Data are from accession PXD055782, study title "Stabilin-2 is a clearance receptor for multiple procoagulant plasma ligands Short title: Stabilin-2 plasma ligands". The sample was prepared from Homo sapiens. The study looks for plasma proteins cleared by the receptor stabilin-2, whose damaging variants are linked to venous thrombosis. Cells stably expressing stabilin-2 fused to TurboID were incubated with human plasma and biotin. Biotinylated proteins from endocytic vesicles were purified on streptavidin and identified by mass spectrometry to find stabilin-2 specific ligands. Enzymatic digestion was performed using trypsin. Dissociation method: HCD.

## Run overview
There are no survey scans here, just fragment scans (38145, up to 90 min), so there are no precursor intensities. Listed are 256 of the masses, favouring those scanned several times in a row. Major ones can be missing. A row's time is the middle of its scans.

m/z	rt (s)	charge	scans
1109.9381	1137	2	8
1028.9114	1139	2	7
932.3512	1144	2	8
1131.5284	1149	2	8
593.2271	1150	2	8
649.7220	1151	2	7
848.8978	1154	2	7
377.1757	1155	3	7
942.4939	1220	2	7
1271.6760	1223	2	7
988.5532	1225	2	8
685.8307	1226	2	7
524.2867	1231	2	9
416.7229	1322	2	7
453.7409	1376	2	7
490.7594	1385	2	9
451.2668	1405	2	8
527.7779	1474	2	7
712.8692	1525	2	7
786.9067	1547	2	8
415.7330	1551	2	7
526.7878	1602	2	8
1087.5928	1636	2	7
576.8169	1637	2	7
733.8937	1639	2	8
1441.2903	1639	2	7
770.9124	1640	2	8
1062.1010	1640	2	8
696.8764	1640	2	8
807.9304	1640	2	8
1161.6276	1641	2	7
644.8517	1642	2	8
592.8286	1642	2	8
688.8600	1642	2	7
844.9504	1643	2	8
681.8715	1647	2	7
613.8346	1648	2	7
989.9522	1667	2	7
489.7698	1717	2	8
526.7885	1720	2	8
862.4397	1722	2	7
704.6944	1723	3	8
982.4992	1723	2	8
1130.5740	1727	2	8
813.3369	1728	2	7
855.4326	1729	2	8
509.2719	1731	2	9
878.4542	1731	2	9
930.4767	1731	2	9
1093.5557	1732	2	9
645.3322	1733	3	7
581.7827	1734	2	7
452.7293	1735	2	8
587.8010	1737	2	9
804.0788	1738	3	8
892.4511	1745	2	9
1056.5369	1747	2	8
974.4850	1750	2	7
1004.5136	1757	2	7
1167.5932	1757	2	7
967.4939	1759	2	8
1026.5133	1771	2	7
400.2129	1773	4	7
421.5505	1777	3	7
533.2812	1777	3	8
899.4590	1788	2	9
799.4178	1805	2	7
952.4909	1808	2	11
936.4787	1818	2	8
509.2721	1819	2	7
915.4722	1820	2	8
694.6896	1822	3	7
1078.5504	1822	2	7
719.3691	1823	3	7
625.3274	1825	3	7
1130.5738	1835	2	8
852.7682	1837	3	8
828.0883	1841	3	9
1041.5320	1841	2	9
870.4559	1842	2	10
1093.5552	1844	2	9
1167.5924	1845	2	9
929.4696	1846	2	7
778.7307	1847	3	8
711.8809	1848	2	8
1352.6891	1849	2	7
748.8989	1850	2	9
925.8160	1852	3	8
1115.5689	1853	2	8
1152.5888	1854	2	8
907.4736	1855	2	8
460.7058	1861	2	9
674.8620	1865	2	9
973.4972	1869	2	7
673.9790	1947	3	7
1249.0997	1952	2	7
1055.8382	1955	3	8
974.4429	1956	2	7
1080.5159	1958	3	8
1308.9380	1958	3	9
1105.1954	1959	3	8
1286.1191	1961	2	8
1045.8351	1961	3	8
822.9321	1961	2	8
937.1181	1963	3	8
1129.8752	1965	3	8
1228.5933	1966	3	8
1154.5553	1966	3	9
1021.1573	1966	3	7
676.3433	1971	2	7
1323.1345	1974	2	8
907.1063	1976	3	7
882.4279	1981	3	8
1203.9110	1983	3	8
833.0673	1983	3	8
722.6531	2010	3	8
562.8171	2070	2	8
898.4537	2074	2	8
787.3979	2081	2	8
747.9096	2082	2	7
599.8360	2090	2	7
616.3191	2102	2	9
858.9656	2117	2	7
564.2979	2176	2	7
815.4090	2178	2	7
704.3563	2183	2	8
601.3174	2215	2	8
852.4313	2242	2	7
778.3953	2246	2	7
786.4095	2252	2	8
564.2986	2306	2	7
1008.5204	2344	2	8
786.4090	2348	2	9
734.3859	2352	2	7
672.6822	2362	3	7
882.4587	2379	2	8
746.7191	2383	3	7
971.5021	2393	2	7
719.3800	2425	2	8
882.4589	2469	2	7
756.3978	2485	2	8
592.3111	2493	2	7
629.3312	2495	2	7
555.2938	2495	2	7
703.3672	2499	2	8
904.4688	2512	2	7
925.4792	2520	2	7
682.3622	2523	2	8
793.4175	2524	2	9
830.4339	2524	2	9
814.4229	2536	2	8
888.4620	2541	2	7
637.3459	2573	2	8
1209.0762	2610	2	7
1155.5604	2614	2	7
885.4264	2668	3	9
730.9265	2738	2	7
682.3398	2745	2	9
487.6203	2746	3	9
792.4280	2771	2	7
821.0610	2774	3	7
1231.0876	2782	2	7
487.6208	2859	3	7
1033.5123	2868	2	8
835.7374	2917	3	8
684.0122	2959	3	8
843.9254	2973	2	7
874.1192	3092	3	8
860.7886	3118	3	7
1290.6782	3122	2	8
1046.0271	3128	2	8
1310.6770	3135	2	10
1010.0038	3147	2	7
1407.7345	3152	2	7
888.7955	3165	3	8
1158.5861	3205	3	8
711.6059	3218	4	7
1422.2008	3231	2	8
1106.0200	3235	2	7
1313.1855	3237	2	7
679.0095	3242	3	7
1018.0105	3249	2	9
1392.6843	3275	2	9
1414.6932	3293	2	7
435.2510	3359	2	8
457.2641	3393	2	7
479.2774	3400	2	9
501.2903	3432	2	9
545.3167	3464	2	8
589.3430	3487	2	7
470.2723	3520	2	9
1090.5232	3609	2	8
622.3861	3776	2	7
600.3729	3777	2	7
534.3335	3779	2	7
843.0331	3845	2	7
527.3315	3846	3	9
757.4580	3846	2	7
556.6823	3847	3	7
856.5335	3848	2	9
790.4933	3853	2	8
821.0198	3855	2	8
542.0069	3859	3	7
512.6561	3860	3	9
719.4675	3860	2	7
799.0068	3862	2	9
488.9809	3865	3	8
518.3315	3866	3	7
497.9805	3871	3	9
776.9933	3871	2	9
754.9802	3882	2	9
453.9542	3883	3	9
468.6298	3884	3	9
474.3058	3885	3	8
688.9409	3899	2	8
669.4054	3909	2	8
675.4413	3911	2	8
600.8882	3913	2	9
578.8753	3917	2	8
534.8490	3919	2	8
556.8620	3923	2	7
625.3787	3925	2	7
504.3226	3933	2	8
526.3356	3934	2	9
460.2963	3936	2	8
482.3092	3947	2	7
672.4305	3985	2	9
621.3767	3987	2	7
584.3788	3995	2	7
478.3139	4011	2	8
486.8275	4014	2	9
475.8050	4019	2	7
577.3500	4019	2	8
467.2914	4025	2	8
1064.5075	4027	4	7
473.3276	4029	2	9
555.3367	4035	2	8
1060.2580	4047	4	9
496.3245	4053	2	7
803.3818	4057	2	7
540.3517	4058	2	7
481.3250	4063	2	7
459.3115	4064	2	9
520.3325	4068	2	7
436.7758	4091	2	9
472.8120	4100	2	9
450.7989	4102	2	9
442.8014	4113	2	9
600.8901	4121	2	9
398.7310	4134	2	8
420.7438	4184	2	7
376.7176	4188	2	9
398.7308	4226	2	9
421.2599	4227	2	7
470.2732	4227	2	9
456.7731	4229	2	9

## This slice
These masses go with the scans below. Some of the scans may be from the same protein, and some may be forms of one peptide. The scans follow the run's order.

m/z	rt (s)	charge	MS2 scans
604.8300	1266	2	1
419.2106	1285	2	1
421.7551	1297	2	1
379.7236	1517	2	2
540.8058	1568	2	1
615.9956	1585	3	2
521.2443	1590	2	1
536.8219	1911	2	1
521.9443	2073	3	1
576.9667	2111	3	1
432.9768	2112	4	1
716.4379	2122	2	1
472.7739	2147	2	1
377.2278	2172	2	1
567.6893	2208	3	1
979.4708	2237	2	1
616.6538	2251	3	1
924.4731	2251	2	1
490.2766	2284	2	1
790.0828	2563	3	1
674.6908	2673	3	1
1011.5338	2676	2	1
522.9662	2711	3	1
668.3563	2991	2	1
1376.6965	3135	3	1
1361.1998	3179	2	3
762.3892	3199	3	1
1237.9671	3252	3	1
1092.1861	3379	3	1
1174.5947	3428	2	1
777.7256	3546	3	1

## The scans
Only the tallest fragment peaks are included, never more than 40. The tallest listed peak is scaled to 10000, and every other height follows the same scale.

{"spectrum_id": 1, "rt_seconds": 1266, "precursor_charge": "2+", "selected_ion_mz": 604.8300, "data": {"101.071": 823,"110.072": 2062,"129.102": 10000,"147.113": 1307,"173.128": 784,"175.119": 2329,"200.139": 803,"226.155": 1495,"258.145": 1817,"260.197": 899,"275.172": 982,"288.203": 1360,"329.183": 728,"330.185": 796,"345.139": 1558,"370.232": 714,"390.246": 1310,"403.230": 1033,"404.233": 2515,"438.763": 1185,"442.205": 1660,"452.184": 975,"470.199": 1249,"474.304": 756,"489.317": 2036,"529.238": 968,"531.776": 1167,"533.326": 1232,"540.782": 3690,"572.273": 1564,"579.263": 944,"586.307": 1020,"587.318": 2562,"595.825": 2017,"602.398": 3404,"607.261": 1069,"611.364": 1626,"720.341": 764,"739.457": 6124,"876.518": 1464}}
Fragment annotation:
* 110.072 = imm. H
* 129.102 = y1-H2O
* 147.113 = y1
* 370.232 = y6++
* 390.246 = y3
* 438.763 = y7++
* 442.205 = a5
* 452.184 = b5-H2O
* 470.199 = b5
* 489.317 = y4
* 531.776 = b10++
* 579.263 = a6
* 595.825 = precursor-H2O++
* 602.398 = y5
* 607.261 = b6
* 720.341 = b7
* 739.457 = y6
* 876.518 = y7
Best match: GSTSHHLVSRK
Match confidence: 99%
Close rivals: n/a
Protein: Apolipoprotein B-100 (APOB, P04114)

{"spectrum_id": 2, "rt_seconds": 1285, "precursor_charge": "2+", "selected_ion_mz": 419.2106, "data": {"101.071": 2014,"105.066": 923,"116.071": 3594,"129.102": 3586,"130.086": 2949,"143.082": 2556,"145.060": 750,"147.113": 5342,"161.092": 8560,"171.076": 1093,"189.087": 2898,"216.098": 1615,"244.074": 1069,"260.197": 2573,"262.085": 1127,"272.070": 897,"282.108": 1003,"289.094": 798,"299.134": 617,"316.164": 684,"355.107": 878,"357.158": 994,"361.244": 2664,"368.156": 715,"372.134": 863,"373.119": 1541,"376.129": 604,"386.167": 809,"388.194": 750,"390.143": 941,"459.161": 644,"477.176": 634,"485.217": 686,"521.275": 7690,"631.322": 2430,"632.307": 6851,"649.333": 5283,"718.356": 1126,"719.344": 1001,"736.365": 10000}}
Fragment annotation:
* 101.071 = imm. Q
* 129.102 = y1-H2O
* 130.086 = y1-NH3
* 147.113 = y1
* 161.092 = a2
* 171.076 = b2-H2O
* 189.087 = b2
* 216.098 = int. SQ
* 244.074 = int. C(cam)T-H2O
* 260.197 = y2
* 262.085 = int. C(cam)T
* 289.094 = int. QC(cam)
* 299.134 = b3-H2O
* 316.164 = y5-H2O++
* 361.244 = y3
* 372.134 = int. QC(cam)T-H2O
* 376.129 = int. SQC(cam)
* 390.143 = int. QC(cam)T
* 459.161 = b4-H2O
* 477.176 = b4
* 521.275 = y4
* 631.322 = y5-H2O
* 632.307 = y5-NH3
* 649.333 = y5
* 718.356 = y6-H2O
* 719.344 = y6-NH3
* 736.365 = y6
Best match: TSQC(cam)TLK
Match confidence: 99%
Close rivals: n/a
Protein: Apolipoprotein B-100 (APOB, P04114)

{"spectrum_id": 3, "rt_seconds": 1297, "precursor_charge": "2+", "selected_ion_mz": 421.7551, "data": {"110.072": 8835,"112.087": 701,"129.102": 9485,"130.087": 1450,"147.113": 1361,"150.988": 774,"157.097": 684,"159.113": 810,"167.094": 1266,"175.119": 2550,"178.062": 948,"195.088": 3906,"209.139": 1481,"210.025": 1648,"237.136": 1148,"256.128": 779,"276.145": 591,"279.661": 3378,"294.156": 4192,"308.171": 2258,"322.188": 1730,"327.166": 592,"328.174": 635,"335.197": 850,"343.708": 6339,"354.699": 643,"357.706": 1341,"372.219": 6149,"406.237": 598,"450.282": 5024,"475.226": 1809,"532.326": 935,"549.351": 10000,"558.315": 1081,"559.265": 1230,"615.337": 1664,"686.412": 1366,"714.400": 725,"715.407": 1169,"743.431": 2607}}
Fragment annotation:
* 110.072 = imm. H
* 112.087 = imm. R-NH3
* 129.102 = a2
* 130.087 = y1-NH3
* 147.113 = y1
* 157.097 = b2
* 167.094 = int. GH-CO
* 195.088 = int. GH
* 209.139 = int. HV-CO
* 237.136 = int. HV
* 276.145 = b3-H2O
* 294.156 = b3
* 335.197 = y5-NH3++
* 343.708 = y5++
* 372.219 = y6++
* 450.282 = y3
* 532.326 = y4-NH3
* 549.351 = y4
* 686.412 = y5
* 743.431 = y6
Best match: VGHVFRK
Match confidence: 99%
Close rivals: n/a
Protein: Polypeptide N-acetylgalactosaminyltransferase 13 (GALNT13, Q8IUC8) (or a close relative)

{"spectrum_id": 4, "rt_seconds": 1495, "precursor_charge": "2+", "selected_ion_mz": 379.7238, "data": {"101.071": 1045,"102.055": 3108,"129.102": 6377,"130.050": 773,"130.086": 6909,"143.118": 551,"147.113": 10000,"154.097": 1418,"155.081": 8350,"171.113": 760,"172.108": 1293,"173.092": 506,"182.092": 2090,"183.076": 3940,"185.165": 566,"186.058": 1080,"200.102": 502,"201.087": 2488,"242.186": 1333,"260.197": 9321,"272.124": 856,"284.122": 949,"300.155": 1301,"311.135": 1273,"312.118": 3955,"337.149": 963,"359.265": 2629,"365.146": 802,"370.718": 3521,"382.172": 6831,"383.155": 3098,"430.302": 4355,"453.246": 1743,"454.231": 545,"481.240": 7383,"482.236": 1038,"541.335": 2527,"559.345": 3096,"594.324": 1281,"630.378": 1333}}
Fragment annotation:
* 101.071 = a1
* 102.055 = imm. E
* 129.102 = y1-H2O
* 130.086 = y1-NH3
* 143.118 = int. AV-CO
* 147.113 = y1
* 171.113 = int. AV
* 172.108 = a2
* 173.092 = int. AE-CO
* 182.092 = b2-H2O
* 183.076 = b2-NH3
* 200.102 = b2
* 201.087 = int. AE
* 242.186 = y2-H2O
* 260.197 = y2
* 272.124 = int. AEA
* 300.155 = int. EAV
* 311.135 = b3-H2O
* 312.118 = b3-NH3
* 359.265 = y3
* 370.718 = precursor-H2O++
* 382.172 = b4-H2O
* 383.155 = b4-NH3
* 430.302 = y4
* 481.240 = b5-H2O
* 541.335 = y5-H2O
* 559.345 = y5
* 594.324 = b6-H2O
* 630.378 = y6
Best match: QAEAVLK
Match confidence: 99%
Close rivals: n/a
Protein: Apolipoprotein B-100 (APOB, P04114)

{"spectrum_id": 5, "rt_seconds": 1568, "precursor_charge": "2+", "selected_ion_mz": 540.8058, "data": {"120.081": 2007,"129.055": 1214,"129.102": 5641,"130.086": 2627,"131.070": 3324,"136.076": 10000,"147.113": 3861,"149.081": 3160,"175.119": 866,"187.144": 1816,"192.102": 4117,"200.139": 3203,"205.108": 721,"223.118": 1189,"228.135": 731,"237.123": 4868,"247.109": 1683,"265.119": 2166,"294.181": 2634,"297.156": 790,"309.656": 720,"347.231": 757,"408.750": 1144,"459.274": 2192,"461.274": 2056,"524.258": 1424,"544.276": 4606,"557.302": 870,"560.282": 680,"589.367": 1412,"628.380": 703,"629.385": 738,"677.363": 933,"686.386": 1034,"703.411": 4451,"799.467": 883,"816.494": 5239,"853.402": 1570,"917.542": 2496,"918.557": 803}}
Fragment annotation:
* 129.102 = y1-H2O
* 130.086 = y1-NH3
* 136.076 = imm. Y
* 147.113 = y1
* 200.139 = int. LN-CO
* 228.135 = int. LN
* 237.123 = a2
* 247.109 = b2-H2O
* 265.119 = b2
* 347.231 = y3
* 408.750 = y7++
* 459.274 = y8++
* 461.274 = y4
* 589.367 = y5
* 686.386 = y6-NH3
* 703.411 = y6
* 799.467 = y7-NH3
* 816.494 = y7
* 917.542 = y8
Best match: YTLNKNSLK
Match confidence: 99%
Close rivals: n/a
Protein: Apolipoprotein B-100 (APOB, P04114)

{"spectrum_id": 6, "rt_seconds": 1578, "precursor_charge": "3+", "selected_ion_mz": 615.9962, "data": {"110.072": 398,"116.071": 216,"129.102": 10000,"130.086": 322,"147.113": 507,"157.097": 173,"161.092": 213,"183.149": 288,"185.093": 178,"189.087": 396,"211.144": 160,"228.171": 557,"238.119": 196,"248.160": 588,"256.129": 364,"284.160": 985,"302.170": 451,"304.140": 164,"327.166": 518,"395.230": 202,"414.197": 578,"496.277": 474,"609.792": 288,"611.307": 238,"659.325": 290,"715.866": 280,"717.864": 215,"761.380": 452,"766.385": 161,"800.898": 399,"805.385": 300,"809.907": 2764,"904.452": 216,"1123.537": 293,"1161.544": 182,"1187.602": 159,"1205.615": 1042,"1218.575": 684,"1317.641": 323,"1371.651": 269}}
Fragment annotation:
* 211.144 = b2-NH3
* 228.171 = b2
* 659.325 = y12++
* 715.866 = y13++
* 766.385 = y14++
* 800.898 = y15-H2O++
* 809.907 = y15++
* 1161.544 = y11
* 1317.641 = y12
Best match: KVSTLRESSAM(ox)ASPLPR
Match confidence: 90%
Close rivals: n/a
Protein: 182 kDa tankyrase-1-binding protein (TNKS1BP1, Q9C0C2)

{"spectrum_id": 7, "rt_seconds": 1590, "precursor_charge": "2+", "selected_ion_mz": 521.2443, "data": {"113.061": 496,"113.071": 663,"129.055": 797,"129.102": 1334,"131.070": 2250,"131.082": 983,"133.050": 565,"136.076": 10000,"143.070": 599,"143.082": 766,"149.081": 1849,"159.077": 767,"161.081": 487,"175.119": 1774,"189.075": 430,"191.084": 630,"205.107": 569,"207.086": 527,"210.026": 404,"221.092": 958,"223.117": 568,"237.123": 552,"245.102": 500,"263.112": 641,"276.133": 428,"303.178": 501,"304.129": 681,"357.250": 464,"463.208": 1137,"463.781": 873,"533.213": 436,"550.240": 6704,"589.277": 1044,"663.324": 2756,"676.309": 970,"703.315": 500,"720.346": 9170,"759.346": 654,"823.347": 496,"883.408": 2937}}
Fragment annotation:
* 131.082 = a2
* 136.076 = imm. Y
* 159.077 = b2
* 175.119 = y1
* 221.092 = int. YG
* 303.178 = y2
* 304.129 = b3-H2O
* 463.208 = y3
* 533.213 = y4-NH3
* 550.240 = y4
* 663.324 = y5
* 703.315 = y6-NH3
* 720.346 = y6
* 883.408 = y7
Best match: GTYGLSC(cam)QR
Match confidence: 99%
Close rivals: n/a
Protein: Apolipoprotein B-100 (APOB, P04114)

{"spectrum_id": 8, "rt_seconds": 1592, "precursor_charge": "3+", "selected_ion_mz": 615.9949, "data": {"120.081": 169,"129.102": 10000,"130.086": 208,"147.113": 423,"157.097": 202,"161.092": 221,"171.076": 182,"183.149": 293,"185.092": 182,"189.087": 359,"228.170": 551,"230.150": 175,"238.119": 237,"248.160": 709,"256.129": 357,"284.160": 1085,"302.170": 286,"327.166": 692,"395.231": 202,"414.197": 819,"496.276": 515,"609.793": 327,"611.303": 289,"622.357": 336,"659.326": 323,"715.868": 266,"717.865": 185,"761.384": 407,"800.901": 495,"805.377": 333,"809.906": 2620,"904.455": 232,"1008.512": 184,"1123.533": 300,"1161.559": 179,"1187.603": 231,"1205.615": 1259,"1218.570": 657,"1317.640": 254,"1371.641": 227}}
Fragment annotation:
* 228.170 = b2
* 622.357 = y6-H2O
* 659.326 = y12++
* 715.868 = y13++
* 800.901 = y15-H2O++
* 809.906 = y15++
* 1161.559 = y11
* 1317.640 = y12
Best match: KVSTLRESSAM(ox)ASPLPR
Match confidence: 40%
Close rivals: n/a
Protein: 182 kDa tankyrase-1-binding protein (TNKS1BP1, Q9C0C2), if the peptide is right

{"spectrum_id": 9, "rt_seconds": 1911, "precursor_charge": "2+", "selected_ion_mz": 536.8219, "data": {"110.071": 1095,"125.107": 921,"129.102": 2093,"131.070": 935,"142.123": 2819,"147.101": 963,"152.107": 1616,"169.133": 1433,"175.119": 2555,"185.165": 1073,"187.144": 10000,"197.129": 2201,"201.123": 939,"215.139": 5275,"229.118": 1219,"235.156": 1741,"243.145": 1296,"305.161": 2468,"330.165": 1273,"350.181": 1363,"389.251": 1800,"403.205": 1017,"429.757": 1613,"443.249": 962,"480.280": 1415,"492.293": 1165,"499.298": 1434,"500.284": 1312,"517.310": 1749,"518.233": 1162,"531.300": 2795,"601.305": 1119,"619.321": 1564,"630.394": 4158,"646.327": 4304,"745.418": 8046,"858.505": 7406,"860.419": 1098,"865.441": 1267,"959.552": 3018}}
Fragment annotation:
* 129.102 = y1-H2O
* 187.144 = a2
* 197.129 = b2-H2O
* 201.123 = int. LD-CO
* 215.139 = b2
* 229.118 = int. LD
* 243.145 = int. NK
* 330.165 = int. TLD
* 389.251 = y3
* 429.757 = y7++
* 443.249 = b4
* 480.280 = y8++
* 499.298 = y4-H2O
* 500.284 = y4-NH3
* 517.310 = y4
* 630.394 = y5
* 745.418 = y6
* 858.505 = y7
* 959.552 = y8
Best match: LTLDIQNKK
Match confidence: 99%
Close rivals: n/a
Protein: Apolipoprotein B-100 (APOB, P04114)

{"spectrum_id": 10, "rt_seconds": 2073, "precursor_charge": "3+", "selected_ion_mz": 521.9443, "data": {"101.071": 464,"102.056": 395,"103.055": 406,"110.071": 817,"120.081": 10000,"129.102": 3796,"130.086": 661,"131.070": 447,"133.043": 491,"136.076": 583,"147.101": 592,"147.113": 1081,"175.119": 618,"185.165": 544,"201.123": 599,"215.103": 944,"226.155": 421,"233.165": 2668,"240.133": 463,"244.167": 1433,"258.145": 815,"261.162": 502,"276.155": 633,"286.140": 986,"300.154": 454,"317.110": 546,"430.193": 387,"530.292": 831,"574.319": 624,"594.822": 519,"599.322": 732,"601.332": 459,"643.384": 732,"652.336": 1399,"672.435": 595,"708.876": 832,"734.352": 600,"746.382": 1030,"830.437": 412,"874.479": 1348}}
Fragment annotation:
* 102.056 = imm. E
* 110.071 = imm. H
* 120.081 = imm. F
* 129.102 = y1-H2O
* 130.086 = y1-NH3
* 147.113 = y1
* 233.165 = a2
* 258.145 = y2-H2O
* 261.162 = b2
* 276.155 = y2
* 317.110 = int. DSN
* 430.193 = int. LDSN
* 594.822 = y10++
* 599.322 = y5
* 652.336 = y11++
* 708.876 = y12++
* 746.382 = y6
* 874.479 = y7
Best match: FLDSNIKFSHVEK
Match confidence: 99%
Close rivals: n/a
Protein: Apolipoprotein B-100 (APOB, P04114)

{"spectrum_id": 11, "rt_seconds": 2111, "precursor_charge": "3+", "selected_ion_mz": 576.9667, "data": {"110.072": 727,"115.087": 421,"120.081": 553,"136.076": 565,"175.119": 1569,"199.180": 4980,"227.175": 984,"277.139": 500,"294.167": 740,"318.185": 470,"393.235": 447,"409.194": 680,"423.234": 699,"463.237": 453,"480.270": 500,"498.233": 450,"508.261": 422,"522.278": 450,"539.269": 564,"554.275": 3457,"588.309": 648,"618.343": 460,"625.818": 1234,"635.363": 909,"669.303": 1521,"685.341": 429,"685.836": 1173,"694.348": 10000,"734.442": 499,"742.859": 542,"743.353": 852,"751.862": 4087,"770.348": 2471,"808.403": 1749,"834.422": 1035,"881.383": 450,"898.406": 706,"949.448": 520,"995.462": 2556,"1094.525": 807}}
Fragment annotation:
* 110.072 = imm. H
* 120.081 = imm. F
* 175.119 = y1
* 199.180 = a2
* 227.175 = b2
* 294.167 = int. HR
* 318.185 = b5++
* 393.235 = int. HRV
* 409.194 = int. DHR
* 423.234 = y3
* 463.237 = y11+++
* 480.270 = b8++
* 498.233 = y8++
* 508.261 = int. DHRV
* 522.278 = int. LDHR
* 539.269 = y13+++
* 554.275 = y4
* 588.309 = b10++
* 625.818 = y10++
* 635.363 = b5
* 669.303 = y5
* 685.341 = y11-H2O++
* 685.836 = y11-NH3++
* 694.348 = y11++
* 742.859 = y12-H2O++
* 743.353 = y12-NH3++
* 751.862 = y12++
* 770.348 = y6
* 808.403 = y13++
* 881.383 = y7-NH3
* 898.406 = y7
* 995.462 = y8
* 1094.525 = y9
Best match: LLDHRVPQTDMTFR
Match confidence: 99%
Close rivals: n/a
Protein: Apolipoprotein B-100 (APOB, P04114)

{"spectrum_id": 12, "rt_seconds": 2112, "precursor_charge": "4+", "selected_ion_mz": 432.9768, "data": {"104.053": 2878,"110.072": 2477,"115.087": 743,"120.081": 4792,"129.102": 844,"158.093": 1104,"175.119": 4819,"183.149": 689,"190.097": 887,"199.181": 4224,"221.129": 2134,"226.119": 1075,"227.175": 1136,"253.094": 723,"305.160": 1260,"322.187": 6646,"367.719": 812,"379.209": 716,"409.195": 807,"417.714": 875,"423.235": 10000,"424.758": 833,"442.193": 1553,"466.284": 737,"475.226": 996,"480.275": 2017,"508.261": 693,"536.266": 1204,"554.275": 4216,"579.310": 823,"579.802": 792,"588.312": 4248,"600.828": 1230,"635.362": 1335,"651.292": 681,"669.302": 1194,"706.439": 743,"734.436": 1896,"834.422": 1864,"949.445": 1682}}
The same neutral mass as scan 11, in a different charge state and at about the same time. The peaks in common include scan 11's b2, b5, b8++, b10++, y1, y3, y4 and y5.
Fragment annotation:
* 104.053 = imm. M
* 110.072 = imm. H
* 120.081 = imm. F
* 158.093 = y1-NH3
* 175.119 = y1
* 199.181 = a2
* 226.119 = int. PQ
* 227.175 = b2
* 253.094 = int. DH
* 305.160 = y2-NH3
* 322.187 = y2
* 367.719 = b6++
* 409.195 = int. DHR
* 423.235 = y3
* 442.193 = int. PQTD
* 480.275 = b8++
* 508.261 = int. DHRV
* 536.266 = y4-H2O
* 554.275 = y4
* 579.310 = b10-H2O++
* 579.802 = b10-NH3++
* 588.312 = b10++
* 635.362 = b5
* 651.292 = y5-H2O
* 669.302 = y5
* 706.439 = a6
* 734.436 = b6
Best match: LLDHRVPQTDMTFR
Match confidence: 99%
Close rivals: n/a
Protein: Apolipoprotein B-100 (APOB, P04114)

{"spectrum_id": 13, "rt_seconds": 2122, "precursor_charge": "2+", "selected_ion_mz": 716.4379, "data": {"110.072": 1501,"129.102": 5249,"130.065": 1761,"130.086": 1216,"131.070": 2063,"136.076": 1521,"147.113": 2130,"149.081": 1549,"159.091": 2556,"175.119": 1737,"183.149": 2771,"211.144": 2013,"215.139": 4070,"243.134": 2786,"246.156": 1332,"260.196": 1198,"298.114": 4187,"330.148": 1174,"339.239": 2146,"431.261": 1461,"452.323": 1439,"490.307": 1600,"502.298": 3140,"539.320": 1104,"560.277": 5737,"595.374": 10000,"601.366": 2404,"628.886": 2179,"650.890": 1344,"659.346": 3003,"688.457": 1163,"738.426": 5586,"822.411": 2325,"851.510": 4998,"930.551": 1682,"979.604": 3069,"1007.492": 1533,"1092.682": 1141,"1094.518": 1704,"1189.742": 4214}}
Fragment annotation:
* 110.072 = imm. H
* 129.102 = y1-H2O
* 130.086 = y1-NH3
* 147.113 = y1
* 183.149 = int. PL-CO
* 211.144 = int. PL
* 215.139 = a2
* 243.134 = b2
* 260.196 = y2
* 339.239 = int. PLK
* 431.261 = y4
* 452.323 = int. PLKL
* 490.307 = y9++
* 502.298 = y5
* 595.374 = y11++
* 601.366 = y6
* 650.890 = y12-H2O++
* 738.426 = y7
* 851.510 = y8
* 979.604 = y9
* 1092.682 = y10
* 1189.742 = y11
Best match: LEPLKLHVAGNLK
Match confidence: 99%
Close rivals: n/a
Protein: Apolipoprotein B-100 (APOB, P04114)

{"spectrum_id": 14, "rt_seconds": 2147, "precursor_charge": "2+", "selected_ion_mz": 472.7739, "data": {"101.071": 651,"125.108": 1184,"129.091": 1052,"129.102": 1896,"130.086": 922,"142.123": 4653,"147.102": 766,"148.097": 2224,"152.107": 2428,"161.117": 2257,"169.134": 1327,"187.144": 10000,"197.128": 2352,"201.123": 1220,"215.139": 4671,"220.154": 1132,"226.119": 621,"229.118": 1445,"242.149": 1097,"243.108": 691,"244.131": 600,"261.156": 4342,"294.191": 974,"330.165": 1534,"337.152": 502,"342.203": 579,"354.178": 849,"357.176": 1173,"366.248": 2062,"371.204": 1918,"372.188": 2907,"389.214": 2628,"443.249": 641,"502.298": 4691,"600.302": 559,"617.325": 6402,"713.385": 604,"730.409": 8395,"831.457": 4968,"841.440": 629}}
Against scan 9, this peptide measures about 128.10 Da lighter. Shared peaks include that scan's b2 and b4. Shifted by that mass: scan 9's y3 to 261.156 (y2 here), y4 to 389.214 (y3 here), y5 to 502.298 (y4 here), y6 to 617.325 (y5 here), y7 to 730.409 (y6 here).
Fragment annotation:
* 101.071 = imm. Q
* 129.102 = y1-H2O
* 130.086 = y1-NH3
* 187.144 = a2
* 197.128 = b2-H2O
* 201.123 = int. LD-CO
* 215.139 = b2
* 229.118 = int. LD
* 242.149 = int. IQ
* 243.108 = int. QN
* 244.131 = y2-NH3
* 261.156 = y2
* 330.165 = int. TLD
* 342.203 = int. LDI
* 357.176 = int. DIQ
* 371.204 = y3-H2O
* 372.188 = y3-NH3
* 389.214 = y3
* 443.249 = b4
* 502.298 = y4
* 600.302 = y5-NH3
* 617.325 = y5
* 713.385 = y6-NH3
* 730.409 = y6
* 831.457 = y7
Best match: LTLDIQNK
Match confidence: 99%
Close rivals: n/a
Protein: Apolipoprotein B-100 (APOB, P04114)

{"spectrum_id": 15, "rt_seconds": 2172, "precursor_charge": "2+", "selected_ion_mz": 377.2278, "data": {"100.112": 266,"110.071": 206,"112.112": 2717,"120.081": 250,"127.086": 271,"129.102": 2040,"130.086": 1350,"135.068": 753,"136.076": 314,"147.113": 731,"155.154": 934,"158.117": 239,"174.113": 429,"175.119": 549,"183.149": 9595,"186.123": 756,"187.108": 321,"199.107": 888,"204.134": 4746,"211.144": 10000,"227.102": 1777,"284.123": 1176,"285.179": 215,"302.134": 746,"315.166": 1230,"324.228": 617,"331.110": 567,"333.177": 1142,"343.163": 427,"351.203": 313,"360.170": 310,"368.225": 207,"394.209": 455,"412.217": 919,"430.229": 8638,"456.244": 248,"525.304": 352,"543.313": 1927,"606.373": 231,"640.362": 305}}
Fragment annotation:
* 112.112 = a1
* 129.102 = y1-H2O
* 130.086 = y1-NH3
* 147.113 = y1
* 183.149 = a2
* 186.123 = y2-H2O
* 187.108 = y2-NH3
* 199.107 = int. PE-CO
* 204.134 = y2
* 211.144 = b2
* 227.102 = int. PE
* 284.123 = int. PEG
* 315.166 = y3-H2O
* 324.228 = b3
* 333.177 = y3
* 368.225 = precursor-H2O++
* 412.217 = y4-H2O
* 430.229 = y4
* 525.304 = y5-H2O
* 543.313 = y5
Best match: (+26)-LAIPEGK
Match confidence: 80%
Close rivals: n/a
Protein: Apolipoprotein B-100 (APOB, P04114), if the peptide is right

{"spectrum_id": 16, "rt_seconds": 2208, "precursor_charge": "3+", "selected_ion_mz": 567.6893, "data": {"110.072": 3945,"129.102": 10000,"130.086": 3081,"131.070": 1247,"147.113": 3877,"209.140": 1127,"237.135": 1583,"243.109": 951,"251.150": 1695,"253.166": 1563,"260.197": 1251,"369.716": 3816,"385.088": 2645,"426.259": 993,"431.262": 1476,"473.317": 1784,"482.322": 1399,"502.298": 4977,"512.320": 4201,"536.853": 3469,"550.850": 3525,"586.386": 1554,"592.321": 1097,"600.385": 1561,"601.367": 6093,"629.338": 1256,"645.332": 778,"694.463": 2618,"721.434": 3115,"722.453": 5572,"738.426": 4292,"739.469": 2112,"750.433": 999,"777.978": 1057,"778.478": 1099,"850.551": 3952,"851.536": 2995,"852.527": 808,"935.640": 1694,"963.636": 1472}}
Relative to scan 13, the neutral mass is about 269.18 Da heavier. Shared peaks include that scan's y1, y2, y4, y5, y6 and y7. Shifted by that mass: scan 13's b2 to 512.320 (b4 here).
Fragment annotation:
* 110.072 = imm. H
* 129.102 = y1-H2O
* 130.086 = y1-NH3
* 147.113 = y1
* 209.140 = int. HV-CO
* 237.135 = int. HV
* 243.109 = int. AGN
* 251.150 = int. LH
* 253.166 = b2-NH3
* 260.197 = y2
* 369.716 = y7++
* 426.259 = y8++
* 431.262 = y4
* 473.317 = b8-H2O++
* 482.322 = b8++
* 502.298 = y5
* 512.320 = b4
* 550.850 = b9++
* 600.385 = b10++
* 601.367 = y6
* 694.463 = a6
* 721.434 = b13++
* 722.453 = b6
* 738.426 = y7
* 777.978 = b14++
* 778.478 = b14++ 13C
* 850.551 = b7
* 935.640 = a8
* 963.636 = b8
Best match: LRLEPLKLHVAGNLK
Match confidence: 99%
Close rivals: n/a
Protein: Apolipoprotein B-100 (APOB, P04114)

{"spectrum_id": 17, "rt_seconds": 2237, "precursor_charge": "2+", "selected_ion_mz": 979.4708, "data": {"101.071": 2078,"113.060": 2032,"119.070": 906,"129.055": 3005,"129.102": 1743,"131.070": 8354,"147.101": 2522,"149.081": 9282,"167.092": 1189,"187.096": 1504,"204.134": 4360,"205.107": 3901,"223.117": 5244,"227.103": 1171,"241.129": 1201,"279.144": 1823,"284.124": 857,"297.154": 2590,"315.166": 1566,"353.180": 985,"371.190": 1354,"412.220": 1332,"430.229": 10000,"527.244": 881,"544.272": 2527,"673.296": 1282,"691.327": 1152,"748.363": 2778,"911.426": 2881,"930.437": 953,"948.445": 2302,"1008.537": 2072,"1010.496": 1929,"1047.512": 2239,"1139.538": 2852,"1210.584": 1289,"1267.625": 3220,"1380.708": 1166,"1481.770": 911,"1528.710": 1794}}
Relative to scan 2, this peptide measures about 1120.52 Da heavier. Moved by the same mass: scan 2's y1 to 1267.625 (y11 here), y2 to 1380.708 (y12 here), y3 to 1481.770 (y13 here).
Fragment annotation:
* 101.071 = imm. Q
* 129.102 = y1-H2O
* 204.134 = y2
* 227.103 = int. PE
* 284.124 = int. PEG
* 315.166 = y3-H2O
* 412.220 = y4-H2O
* 430.229 = y4
* 527.244 = y5-NH3
* 544.272 = y5
* 673.296 = b6-H2O
* 748.363 = y7
* 911.426 = y8
* 930.437 = b8-H2O
* 948.445 = b8
* 1010.496 = y9
* 1047.512 = b9
* 1139.538 = y10
* 1210.584 = b10
* 1267.625 = y11
* 1380.708 = y12
* 1481.770 = y13
* 1528.710 = b13
Best match: TSQC(cam)TLKEVYGFNPEGK
Match confidence: 99%
Close rivals: n/a
Protein: Apolipoprotein B-100 (APOB, P04114)

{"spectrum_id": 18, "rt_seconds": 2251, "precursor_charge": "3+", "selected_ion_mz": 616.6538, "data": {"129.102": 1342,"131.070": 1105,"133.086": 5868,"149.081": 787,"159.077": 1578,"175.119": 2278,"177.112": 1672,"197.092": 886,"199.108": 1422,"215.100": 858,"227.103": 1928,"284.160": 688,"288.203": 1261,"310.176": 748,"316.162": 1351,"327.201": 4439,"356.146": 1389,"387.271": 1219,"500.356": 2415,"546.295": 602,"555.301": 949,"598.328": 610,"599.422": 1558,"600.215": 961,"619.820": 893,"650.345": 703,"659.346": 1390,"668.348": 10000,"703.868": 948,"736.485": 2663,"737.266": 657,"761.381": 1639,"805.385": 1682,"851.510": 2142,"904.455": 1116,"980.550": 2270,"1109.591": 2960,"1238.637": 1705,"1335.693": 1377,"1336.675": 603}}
Fragment annotation:
* 175.119 = y1
* 199.108 = int. PE-CO
* 227.103 = int. PE
* 288.203 = y2
* 356.146 = int. PEE
* 387.271 = y3
* 500.356 = y4
* 546.295 = y9-H2O++
* 555.301 = y9++
* 599.422 = y5
* 600.215 = int. PEEED
* 619.820 = y10++
* 659.346 = y11-H2O++
* 668.348 = y11++
* 703.868 = y12++
* 736.485 = y6
* 761.381 = y13++
* 851.510 = y7
* 980.550 = y8
* 1109.591 = y9
* 1238.637 = y10
* 1335.693 = y11
Best match: VRADAPEEEDHVLVLR
Match confidence: 90%
Close rivals: n/a
Protein: Protein disulfide-isomerase (P4HB, P07237)

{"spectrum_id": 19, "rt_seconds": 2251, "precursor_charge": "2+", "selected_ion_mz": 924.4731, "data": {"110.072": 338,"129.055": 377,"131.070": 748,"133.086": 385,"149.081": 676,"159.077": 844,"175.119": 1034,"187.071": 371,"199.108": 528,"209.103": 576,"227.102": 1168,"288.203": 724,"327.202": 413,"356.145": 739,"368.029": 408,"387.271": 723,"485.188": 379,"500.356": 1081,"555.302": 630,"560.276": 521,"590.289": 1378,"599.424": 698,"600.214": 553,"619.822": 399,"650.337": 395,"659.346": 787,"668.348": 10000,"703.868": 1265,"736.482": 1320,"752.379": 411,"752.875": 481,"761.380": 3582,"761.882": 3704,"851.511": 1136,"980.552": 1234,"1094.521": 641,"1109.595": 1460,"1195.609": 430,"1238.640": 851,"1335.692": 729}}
Same neutral mass as scan 18, in a different charge state and at about the same time. Shared peaks include that scan's y9, y9++, y10, y10++, y11, y11++, y12++ and y13++.
Fragment annotation:
* 110.072 = imm. H
* 159.077 = int. AD-CO
* 175.119 = y1
* 187.071 = int. AD
* 199.108 = int. PE-CO
* 227.102 = int. PE
* 288.203 = y2
* 356.145 = int. PEE
* 387.271 = y3
* 485.188 = int. PEEE
* 500.356 = y4
* 555.302 = y9++
* 599.424 = y5
* 600.214 = int. PEEED
* 619.822 = y10++
* 659.346 = y11-H2O++
* 668.348 = y11++
* 703.868 = y12++
* 736.482 = y6
* 752.379 = y13-H2O++
* 752.875 = y13-NH3++
* 761.380 = y13++
* 761.882 = y13++ 13C
* 851.511 = y7
* 980.552 = y8
* 1109.595 = y9
* 1238.640 = y10
* 1335.692 = y11
Best match: VRADAPEEEDHVLVLR
Match confidence: 90%
Close rivals: n/a
Protein: Protein disulfide-isomerase (P4HB, P07237)

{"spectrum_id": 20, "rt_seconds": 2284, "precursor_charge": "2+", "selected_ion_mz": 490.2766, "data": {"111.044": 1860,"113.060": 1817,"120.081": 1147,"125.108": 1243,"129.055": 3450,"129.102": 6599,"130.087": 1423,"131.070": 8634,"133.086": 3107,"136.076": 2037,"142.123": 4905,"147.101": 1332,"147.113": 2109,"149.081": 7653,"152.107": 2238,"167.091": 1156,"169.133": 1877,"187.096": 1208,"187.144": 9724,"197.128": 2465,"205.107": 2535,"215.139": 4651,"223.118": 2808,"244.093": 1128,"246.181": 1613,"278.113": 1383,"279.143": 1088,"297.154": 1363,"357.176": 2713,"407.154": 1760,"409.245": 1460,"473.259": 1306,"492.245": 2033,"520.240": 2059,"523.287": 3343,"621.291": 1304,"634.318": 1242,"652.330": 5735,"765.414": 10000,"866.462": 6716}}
Fragment annotation:
* 129.102 = y1-H2O
* 130.087 = y1-NH3
* 136.076 = imm. Y
* 147.113 = y1
* 187.144 = a2
* 197.128 = b2-H2O
* 215.139 = b2
* 244.093 = int. EN
* 246.181 = y2
* 278.113 = int. NY
* 357.176 = int. LEN
* 407.154 = int. ENY
* 409.245 = y3
* 520.240 = int. LENY
* 523.287 = y4
* 634.318 = y5-H2O
* 652.330 = y5
* 765.414 = y6
* 866.462 = y7
Best match: LTLENYVK
Match confidence: 99%
Close rivals: n/a
Protein: Polypeptide N-acetylgalactosaminyltransferase 13 (GALNT13, Q8IUC8)

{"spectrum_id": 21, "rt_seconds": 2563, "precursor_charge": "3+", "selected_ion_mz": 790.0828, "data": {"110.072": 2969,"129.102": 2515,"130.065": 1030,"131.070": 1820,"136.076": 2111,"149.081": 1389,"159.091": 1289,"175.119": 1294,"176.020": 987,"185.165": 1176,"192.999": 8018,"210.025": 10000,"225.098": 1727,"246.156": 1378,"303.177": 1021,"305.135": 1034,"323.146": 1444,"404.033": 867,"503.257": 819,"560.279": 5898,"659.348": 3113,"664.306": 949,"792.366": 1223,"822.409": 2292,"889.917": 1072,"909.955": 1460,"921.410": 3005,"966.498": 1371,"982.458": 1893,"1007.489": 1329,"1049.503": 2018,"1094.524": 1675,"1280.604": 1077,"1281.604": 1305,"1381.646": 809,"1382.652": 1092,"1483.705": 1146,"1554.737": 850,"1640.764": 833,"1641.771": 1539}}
Fragment annotation:
* 110.072 = imm. H
* 175.119 = y1
* 185.165 = a2
* 303.177 = y2
* 664.306 = y5
* 792.366 = y6
* 909.955 = y15++
* 921.410 = y7
* 966.498 = y16++
* 1049.503 = y8
Best match: LVSHLTAQLNELKEQMTEQR
Match confidence: 90%
Close rivals: n/a
Protein: Inositol 1,4,5-trisphosphate-gated calcium channel ITPR3 (ITPR3, Q14573)

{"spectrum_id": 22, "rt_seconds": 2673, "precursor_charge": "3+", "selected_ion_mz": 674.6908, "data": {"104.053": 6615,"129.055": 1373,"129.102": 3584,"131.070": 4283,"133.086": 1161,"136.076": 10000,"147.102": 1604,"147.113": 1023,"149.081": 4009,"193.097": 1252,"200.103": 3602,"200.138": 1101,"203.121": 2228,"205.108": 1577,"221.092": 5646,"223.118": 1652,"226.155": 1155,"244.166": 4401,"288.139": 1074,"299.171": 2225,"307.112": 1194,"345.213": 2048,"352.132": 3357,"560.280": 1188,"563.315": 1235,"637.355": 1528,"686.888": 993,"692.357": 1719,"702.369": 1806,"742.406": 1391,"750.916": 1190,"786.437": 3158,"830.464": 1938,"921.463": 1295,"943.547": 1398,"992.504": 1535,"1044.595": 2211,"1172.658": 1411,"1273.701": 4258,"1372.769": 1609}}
Fragment annotation:
* 104.053 = imm. M
* 129.102 = y1-H2O
* 136.076 = imm. Y
* 147.113 = y1
* 193.097 = a2
* 200.103 = int. AQ
* 221.092 = b2
* 226.155 = y2-H2O
* 244.166 = y2
* 288.139 = int. GMV
* 299.171 = int. VAQ
* 345.213 = y3
* 352.132 = b3
* 637.355 = y11++
* 686.888 = y12++
* 702.369 = y6
* 742.406 = y13-NH3++
* 750.916 = y13++
* 786.437 = y14++
* 830.464 = y7
* 943.547 = y8
* 1044.595 = y9
* 1172.658 = y10
* 1273.701 = y11
* 1372.769 = y12
Best match: YGMVAQVTQTLKLEDTPK
Match confidence: 99%
Close rivals: n/a
Protein: Apolipoprotein B-100 (APOB, P04114)
Probable second peptide in the scan: SC(cam)LTEAEAAVATQETSTVR (3+), giving y5 563.315, y6 692.357, y8 921.463, y9 992.504

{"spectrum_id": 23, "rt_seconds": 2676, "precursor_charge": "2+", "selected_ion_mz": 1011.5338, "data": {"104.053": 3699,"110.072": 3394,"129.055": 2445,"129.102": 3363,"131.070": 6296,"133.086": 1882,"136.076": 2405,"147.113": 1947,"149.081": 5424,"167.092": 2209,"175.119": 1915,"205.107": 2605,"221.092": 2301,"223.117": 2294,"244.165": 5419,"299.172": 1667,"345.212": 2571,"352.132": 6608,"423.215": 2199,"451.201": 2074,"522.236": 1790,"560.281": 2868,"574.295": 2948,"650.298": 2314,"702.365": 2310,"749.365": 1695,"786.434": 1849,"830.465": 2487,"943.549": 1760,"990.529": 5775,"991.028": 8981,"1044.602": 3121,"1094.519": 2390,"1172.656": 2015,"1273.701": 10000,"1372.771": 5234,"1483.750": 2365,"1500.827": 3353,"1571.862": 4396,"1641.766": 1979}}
Same neutral mass as scan 22, at another charge and at about the same time. Recurring here: scan 22's y6, y7, y8, y9, y10, y11, y12 and y14++.
Fragment annotation:
* 104.053 = imm. M
* 129.102 = y1-H2O
* 136.076 = imm. Y
* 147.113 = y1
* 221.092 = b2
* 244.165 = y2
* 299.172 = int. VAQ
* 345.212 = y3
* 352.132 = b3
* 451.201 = b4
* 522.236 = b5
* 650.298 = b6
* 702.365 = y6
* 749.365 = b7
* 786.434 = y14++
* 830.465 = y7
* 943.549 = y8
* 1044.602 = y9
* 1172.656 = y10
* 1273.701 = y11
* 1372.771 = y12
* 1500.827 = y13
* 1571.862 = y14
Best match: YGMVAQVTQTLKLEDTPK
Match confidence: 99%
Close rivals: n/a
Protein: Apolipoprotein B-100 (APOB, P04114)

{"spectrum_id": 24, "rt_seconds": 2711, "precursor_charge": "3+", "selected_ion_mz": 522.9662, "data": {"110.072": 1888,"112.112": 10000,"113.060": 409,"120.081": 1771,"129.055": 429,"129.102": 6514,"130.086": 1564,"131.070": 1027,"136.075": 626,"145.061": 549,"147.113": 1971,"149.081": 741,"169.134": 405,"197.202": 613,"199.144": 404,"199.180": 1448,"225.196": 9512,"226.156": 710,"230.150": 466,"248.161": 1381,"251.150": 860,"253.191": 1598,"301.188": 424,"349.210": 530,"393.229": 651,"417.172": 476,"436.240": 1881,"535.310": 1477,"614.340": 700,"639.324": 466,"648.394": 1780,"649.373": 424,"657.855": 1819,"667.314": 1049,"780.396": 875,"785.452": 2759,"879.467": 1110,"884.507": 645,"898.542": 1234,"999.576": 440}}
Fragment annotation:
* 110.072 = imm. H
* 112.112 = a1
* 129.102 = y1-H2O
* 130.086 = y1-NH3
* 145.061 = int. SG
* 147.113 = y1
* 225.196 = a2
* 230.150 = y2-H2O
* 248.161 = y2
* 251.150 = int. LH
* 253.191 = b2
* 349.210 = y3
* 393.229 = y7++
* 436.240 = y4
* 535.310 = y5
* 614.340 = y12++
* 648.394 = y6
* 657.855 = y13++
* 785.452 = y7
* 898.542 = y8
* 999.576 = y9
Best match: (+26)-LLSGGNTLHLVSTTK
Match confidence: 85%
Close rivals: n/a
Protein: Apolipoprotein B-100 (APOB, P04114)

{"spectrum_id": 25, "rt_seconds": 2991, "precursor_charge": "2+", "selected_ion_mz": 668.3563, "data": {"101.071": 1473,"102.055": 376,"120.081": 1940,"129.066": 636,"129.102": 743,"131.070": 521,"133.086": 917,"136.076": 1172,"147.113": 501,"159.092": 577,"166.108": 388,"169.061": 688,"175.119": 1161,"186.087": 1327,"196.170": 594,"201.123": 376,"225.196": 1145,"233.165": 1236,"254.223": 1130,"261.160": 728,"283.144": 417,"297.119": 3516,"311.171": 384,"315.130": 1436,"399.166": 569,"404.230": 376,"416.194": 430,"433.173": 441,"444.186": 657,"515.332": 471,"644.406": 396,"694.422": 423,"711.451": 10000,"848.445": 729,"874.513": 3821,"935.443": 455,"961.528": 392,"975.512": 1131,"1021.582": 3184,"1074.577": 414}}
Fragment annotation:
* 101.071 = imm. Q
* 102.055 = a1
* 120.081 = imm. F
* 136.076 = imm. Y
* 169.061 = b2-H2O
* 175.119 = y1
* 186.087 = int. GQ
* 297.119 = b3-H2O
* 311.171 = int. PVN
* 315.130 = b3
* 444.186 = b4-H2O
* 515.332 = y4
* 694.422 = y6-NH3
* 711.451 = y6
* 874.513 = y7
* 1021.582 = y8
Best match: EGQFYPVNLLR
Match confidence: 99%
Close rivals: n/a
Protein: Xylosyl- and glucuronyltransferase LARGE1 (LARGE1, O95461)

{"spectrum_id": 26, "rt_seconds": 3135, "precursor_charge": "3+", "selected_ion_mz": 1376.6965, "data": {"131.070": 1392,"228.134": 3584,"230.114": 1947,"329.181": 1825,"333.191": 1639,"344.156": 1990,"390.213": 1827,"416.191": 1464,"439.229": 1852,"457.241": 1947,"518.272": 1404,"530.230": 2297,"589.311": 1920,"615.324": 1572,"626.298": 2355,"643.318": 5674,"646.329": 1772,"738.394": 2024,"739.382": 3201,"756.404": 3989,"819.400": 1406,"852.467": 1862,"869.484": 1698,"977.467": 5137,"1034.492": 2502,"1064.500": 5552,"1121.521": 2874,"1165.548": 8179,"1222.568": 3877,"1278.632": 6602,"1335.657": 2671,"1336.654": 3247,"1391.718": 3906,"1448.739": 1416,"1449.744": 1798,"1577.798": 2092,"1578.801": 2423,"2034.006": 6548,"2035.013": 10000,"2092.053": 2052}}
Fragment annotation:
* 977.467 = y10
* 1165.548 = y12
* 1391.718 = y27++
* 1448.739 = y29++
* 1578.801 = y31++
Best match: KMNMLAGPQPYGGSKRPLPFAPRPAVEASTGGEATQETGK selected as M+1
Match confidence: 45%
Close rivals: KMN(deam)MLAGPQPYGGSKRPLPFAPRPAVEASTGGEATQETGK 15%
Protein: 182 kDa tankyrase-1-binding protein (TNKS1BP1, Q9C0C2), if the peptide is right

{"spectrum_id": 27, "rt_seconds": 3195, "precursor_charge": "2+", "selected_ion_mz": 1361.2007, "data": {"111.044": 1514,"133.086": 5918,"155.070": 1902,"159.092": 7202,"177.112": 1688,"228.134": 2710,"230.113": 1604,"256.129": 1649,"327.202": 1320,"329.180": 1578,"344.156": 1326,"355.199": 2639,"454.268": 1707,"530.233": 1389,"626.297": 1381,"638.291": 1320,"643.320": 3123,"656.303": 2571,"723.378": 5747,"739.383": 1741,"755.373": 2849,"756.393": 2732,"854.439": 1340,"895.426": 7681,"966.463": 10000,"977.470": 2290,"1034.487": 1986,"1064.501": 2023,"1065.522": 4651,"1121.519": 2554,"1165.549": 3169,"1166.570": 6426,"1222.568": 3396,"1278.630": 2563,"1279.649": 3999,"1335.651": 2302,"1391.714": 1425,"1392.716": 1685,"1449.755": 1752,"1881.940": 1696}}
Fragment annotation:
* 230.113 = a2
* 656.303 = b11-NH3++
* 895.426 = y7
* 966.463 = y8
* 1166.570 = y10
* 1278.630 = b22-H2O++
* 1279.649 = y11
* 1392.716 = y12
Best match: QEAMHTFKQVQLLISAQDVENYK selected as M+1
Match confidence: 55%
Close rivals: n/a
Protein: Inositol 1,4,5-trisphosphate-gated calcium channel ITPR3 (ITPR3, Q14573), if the peptide is right

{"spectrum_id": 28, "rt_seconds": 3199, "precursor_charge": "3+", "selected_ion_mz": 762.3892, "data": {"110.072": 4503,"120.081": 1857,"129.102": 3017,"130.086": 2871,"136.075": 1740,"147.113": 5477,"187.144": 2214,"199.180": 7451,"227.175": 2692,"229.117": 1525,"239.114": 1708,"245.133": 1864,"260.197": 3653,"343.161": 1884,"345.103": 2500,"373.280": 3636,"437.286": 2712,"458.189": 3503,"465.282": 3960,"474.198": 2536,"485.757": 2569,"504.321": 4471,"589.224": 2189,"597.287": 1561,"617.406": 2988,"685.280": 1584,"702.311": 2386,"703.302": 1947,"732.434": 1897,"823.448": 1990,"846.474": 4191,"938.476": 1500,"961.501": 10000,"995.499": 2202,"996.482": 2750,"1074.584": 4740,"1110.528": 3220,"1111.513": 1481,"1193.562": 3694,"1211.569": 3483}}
Fragment annotation: none
Best match: no peptide assigned

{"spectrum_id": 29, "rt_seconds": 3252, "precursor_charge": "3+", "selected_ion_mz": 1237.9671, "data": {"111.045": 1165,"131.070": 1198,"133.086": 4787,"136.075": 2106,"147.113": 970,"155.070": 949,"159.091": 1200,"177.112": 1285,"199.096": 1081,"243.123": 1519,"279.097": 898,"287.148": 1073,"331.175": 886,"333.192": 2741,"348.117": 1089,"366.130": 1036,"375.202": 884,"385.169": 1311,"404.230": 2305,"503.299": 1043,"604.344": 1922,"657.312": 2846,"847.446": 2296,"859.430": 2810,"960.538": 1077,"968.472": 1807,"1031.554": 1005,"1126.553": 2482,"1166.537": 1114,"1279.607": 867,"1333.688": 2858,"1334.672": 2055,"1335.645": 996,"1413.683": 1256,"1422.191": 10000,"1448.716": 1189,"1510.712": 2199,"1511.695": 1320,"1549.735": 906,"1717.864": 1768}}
Fragment annotation: none
Best match: no reliable match

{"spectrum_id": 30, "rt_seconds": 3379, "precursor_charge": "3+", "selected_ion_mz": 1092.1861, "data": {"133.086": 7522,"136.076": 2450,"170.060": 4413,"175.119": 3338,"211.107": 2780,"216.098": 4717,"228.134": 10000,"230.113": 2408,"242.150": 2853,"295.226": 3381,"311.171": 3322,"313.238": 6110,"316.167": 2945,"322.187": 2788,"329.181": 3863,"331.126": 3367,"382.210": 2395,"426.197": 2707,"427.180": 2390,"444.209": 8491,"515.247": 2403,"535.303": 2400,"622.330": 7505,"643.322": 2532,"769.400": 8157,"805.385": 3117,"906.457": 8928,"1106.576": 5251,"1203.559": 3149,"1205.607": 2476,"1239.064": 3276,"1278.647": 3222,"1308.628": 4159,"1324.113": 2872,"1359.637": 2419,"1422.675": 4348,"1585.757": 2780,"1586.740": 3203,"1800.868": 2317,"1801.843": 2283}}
Fragment annotation:
* 136.076 = imm. Y
* 175.119 = y1
* 211.107 = b2-NH3
* 216.098 = int. NT
* 228.134 = b2
* 230.113 = int. ASA
* 242.150 = int. IAG
* 311.171 = b3-H2O
* 322.187 = y2
* 329.181 = b3
* 331.126 = int. NTD
* 426.197 = b4-H2O
* 427.180 = b4-NH3
* 444.209 = b4
* 535.303 = y4
* 622.330 = y5
* 769.400 = y6
* 906.457 = y7
* 1106.576 = y9
* 1239.064 = y22++
* 1308.628 = y11
* 1324.113 = y24++
* 1359.637 = y25++
* 1422.675 = y12
* 1585.757 = y13
* 1801.843 = y15
Best match: LNTDIAGLASAIDMSTN(deam)YNSDSLHFSNVFR
Match confidence: 80%
Close rivals: LNTDIAGLASAIDMSTNYN(deam)SDSLHFSNVFR 5%
Protein: Apolipoprotein B-100 (APOB, P04114)

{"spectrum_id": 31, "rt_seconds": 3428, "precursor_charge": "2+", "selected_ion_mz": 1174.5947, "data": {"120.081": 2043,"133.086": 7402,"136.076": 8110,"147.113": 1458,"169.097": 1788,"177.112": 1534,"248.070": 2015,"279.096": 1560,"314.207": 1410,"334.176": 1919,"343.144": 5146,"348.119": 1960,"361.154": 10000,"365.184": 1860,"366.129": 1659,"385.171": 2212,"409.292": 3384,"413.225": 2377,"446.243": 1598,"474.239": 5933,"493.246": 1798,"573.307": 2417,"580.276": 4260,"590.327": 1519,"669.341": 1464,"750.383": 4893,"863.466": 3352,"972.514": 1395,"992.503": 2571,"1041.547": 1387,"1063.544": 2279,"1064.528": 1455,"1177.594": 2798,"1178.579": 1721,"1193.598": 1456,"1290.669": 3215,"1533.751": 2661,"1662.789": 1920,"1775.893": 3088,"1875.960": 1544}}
Fragment annotation:
* 147.113 = y1
* 248.070 = b2
* 314.207 = int. SLL
* 343.144 = b3-H2O
* 361.154 = b3
* 365.184 = y3
* 446.243 = a4
* 474.239 = b4
* 493.246 = y5
* 573.307 = b5
* 580.276 = y6
* 750.383 = y8
* 863.466 = y9
* 992.503 = y10
* 1063.544 = y11
* 1177.594 = y12
* 1290.669 = y13
* 1533.751 = y15
* 1662.789 = y16
* 1775.893 = y17
Best match: C(cam)SLLVLENELNAELGLSGASMK
Match confidence: 99%
Close rivals: n/a
Protein: Apolipoprotein B-100 (APOB, P04114)

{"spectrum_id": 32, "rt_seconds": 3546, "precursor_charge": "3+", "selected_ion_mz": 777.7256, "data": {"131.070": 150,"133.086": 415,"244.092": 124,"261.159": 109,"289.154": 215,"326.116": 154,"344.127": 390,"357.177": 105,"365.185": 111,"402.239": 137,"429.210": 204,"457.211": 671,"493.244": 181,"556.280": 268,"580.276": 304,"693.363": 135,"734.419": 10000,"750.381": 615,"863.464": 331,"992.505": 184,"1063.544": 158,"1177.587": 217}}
Relative to scan 31, the neutral mass is about 17.02 Da lighter. Recurring here: that scan's y3, y5, y6, y8, y9, y10, y11 and y12. Shifted by that mass: that scan's b3 to 344.127, b4 to 457.211, b5 to 556.280.
Fragment annotation:
* 326.116 = b3-H2O
* 344.127 = b3
* 357.177 = int. LEN
* 365.185 = y3
* 457.211 = b4
* 493.244 = y5
* 556.280 = b5
* 580.276 = y6
* 693.363 = y7
* 750.381 = y8
* 863.464 = y9
* 992.505 = y10
* 1063.544 = y11
* 1177.587 = y12
Best match: C(pyrocam)SLLVLENELNAELGLSGASMK
Match confidence: 70%
Close rivals: n/a
Protein: Apolipoprotein B-100 (APOB, P04114), if the peptide is right

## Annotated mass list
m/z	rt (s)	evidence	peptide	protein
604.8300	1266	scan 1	GSTSHHLVSRK	APOB
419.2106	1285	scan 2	TSQC(cam)TLK	APOB
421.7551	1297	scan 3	VGHVFRK	GALNT13 (or a close relative)
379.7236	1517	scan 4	QAEAVLK	APOB
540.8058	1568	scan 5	YTLNKNSLK	APOB
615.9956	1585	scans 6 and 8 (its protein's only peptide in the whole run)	KVSTLRESSAM(ox)ASPLPR	TNKS1BP1 (rests on one peptide)
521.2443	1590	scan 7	GTYGLSC(cam)QR	APOB
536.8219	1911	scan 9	LTLDIQNKK	APOB
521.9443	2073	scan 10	FLDSNIKFSHVEK	APOB
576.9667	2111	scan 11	LLDHRVPQTDMTFR	APOB
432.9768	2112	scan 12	LLDHRVPQTDMTFR	APOB
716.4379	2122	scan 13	LEPLKLHVAGNLK	APOB
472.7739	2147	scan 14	LTLDIQNK	APOB
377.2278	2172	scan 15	(+26)-LAIPEGK (uncertain)	APOB, if the peptide is right
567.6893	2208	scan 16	LRLEPLKLHVAGNLK	APOB
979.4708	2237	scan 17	TSQC(cam)TLKEVYGFNPEGK	APOB
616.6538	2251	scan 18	VRADAPEEEDHVLVLR	P4HB
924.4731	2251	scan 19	VRADAPEEEDHVLVLR	P4HB
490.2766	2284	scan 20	LTLENYVK	GALNT13
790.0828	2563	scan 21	LVSHLTAQLNELKEQMTEQR	ITPR3
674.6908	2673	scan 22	YGMVAQVTQTLKLEDTPK	APOB
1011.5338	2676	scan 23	YGMVAQVTQTLKLEDTPK	APOB
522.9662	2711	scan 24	(+26)-LLSGGNTLHLVSTTK	APOB
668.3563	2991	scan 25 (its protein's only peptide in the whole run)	EGQFYPVNLLR	LARGE1 (rests on one peptide)
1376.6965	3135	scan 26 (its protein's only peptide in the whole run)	KMNMLAGPQPYGGSKRPLPFAPRPAVEASTGGEATQETGK selected as M+1 (only a guess)	TNKS1BP1, if the peptide is right (rests on one peptide)
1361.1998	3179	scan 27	QEAMHTFKQVQLLISAQDVENYK selected as M+1 (uncertain)	ITPR3, if the peptide is right
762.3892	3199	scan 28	unlabelled	-
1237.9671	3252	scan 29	unlabelled	-
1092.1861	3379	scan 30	LNTDIAGLASAIDMSTN(deam)YNSDSLHFSNVFR (site uncertain)	APOB
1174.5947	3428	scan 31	C(cam)SLLVLENELNAELGLSGASMK	APOB
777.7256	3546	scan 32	C(pyrocam)SLLVLENELNAELGLSGASMK (uncertain)	APOB, if the peptide is right

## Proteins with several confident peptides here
- Scans 1, 2, 4, 5, 7, 9, 10, 11, 12, 13, 14, 16, 17, 22, 23, 24, 30 and 31: 16 peptides of Apolipoprotein B-100 (APOB, P04114). These scans cover residues 94-110, 276-293, 321-327, 935-949, 1092-1100, 1211-1224, 1287-1295, 1430-1442, 1499-1507, 1662-1683, 1814-1828, 1868-1897 and 1948-1958 of its 4563 residues. Scans 15 and 32 may belong here too.
- Scans 3 and 20: 2 peptides of Polypeptide N-acetylgalactosaminyltransferase 13 (GALNT13, Q8IUC8). These scans cover residues 164-171 and 341-347 of its 556 residues. 1 of the peptides could also come from a close relative.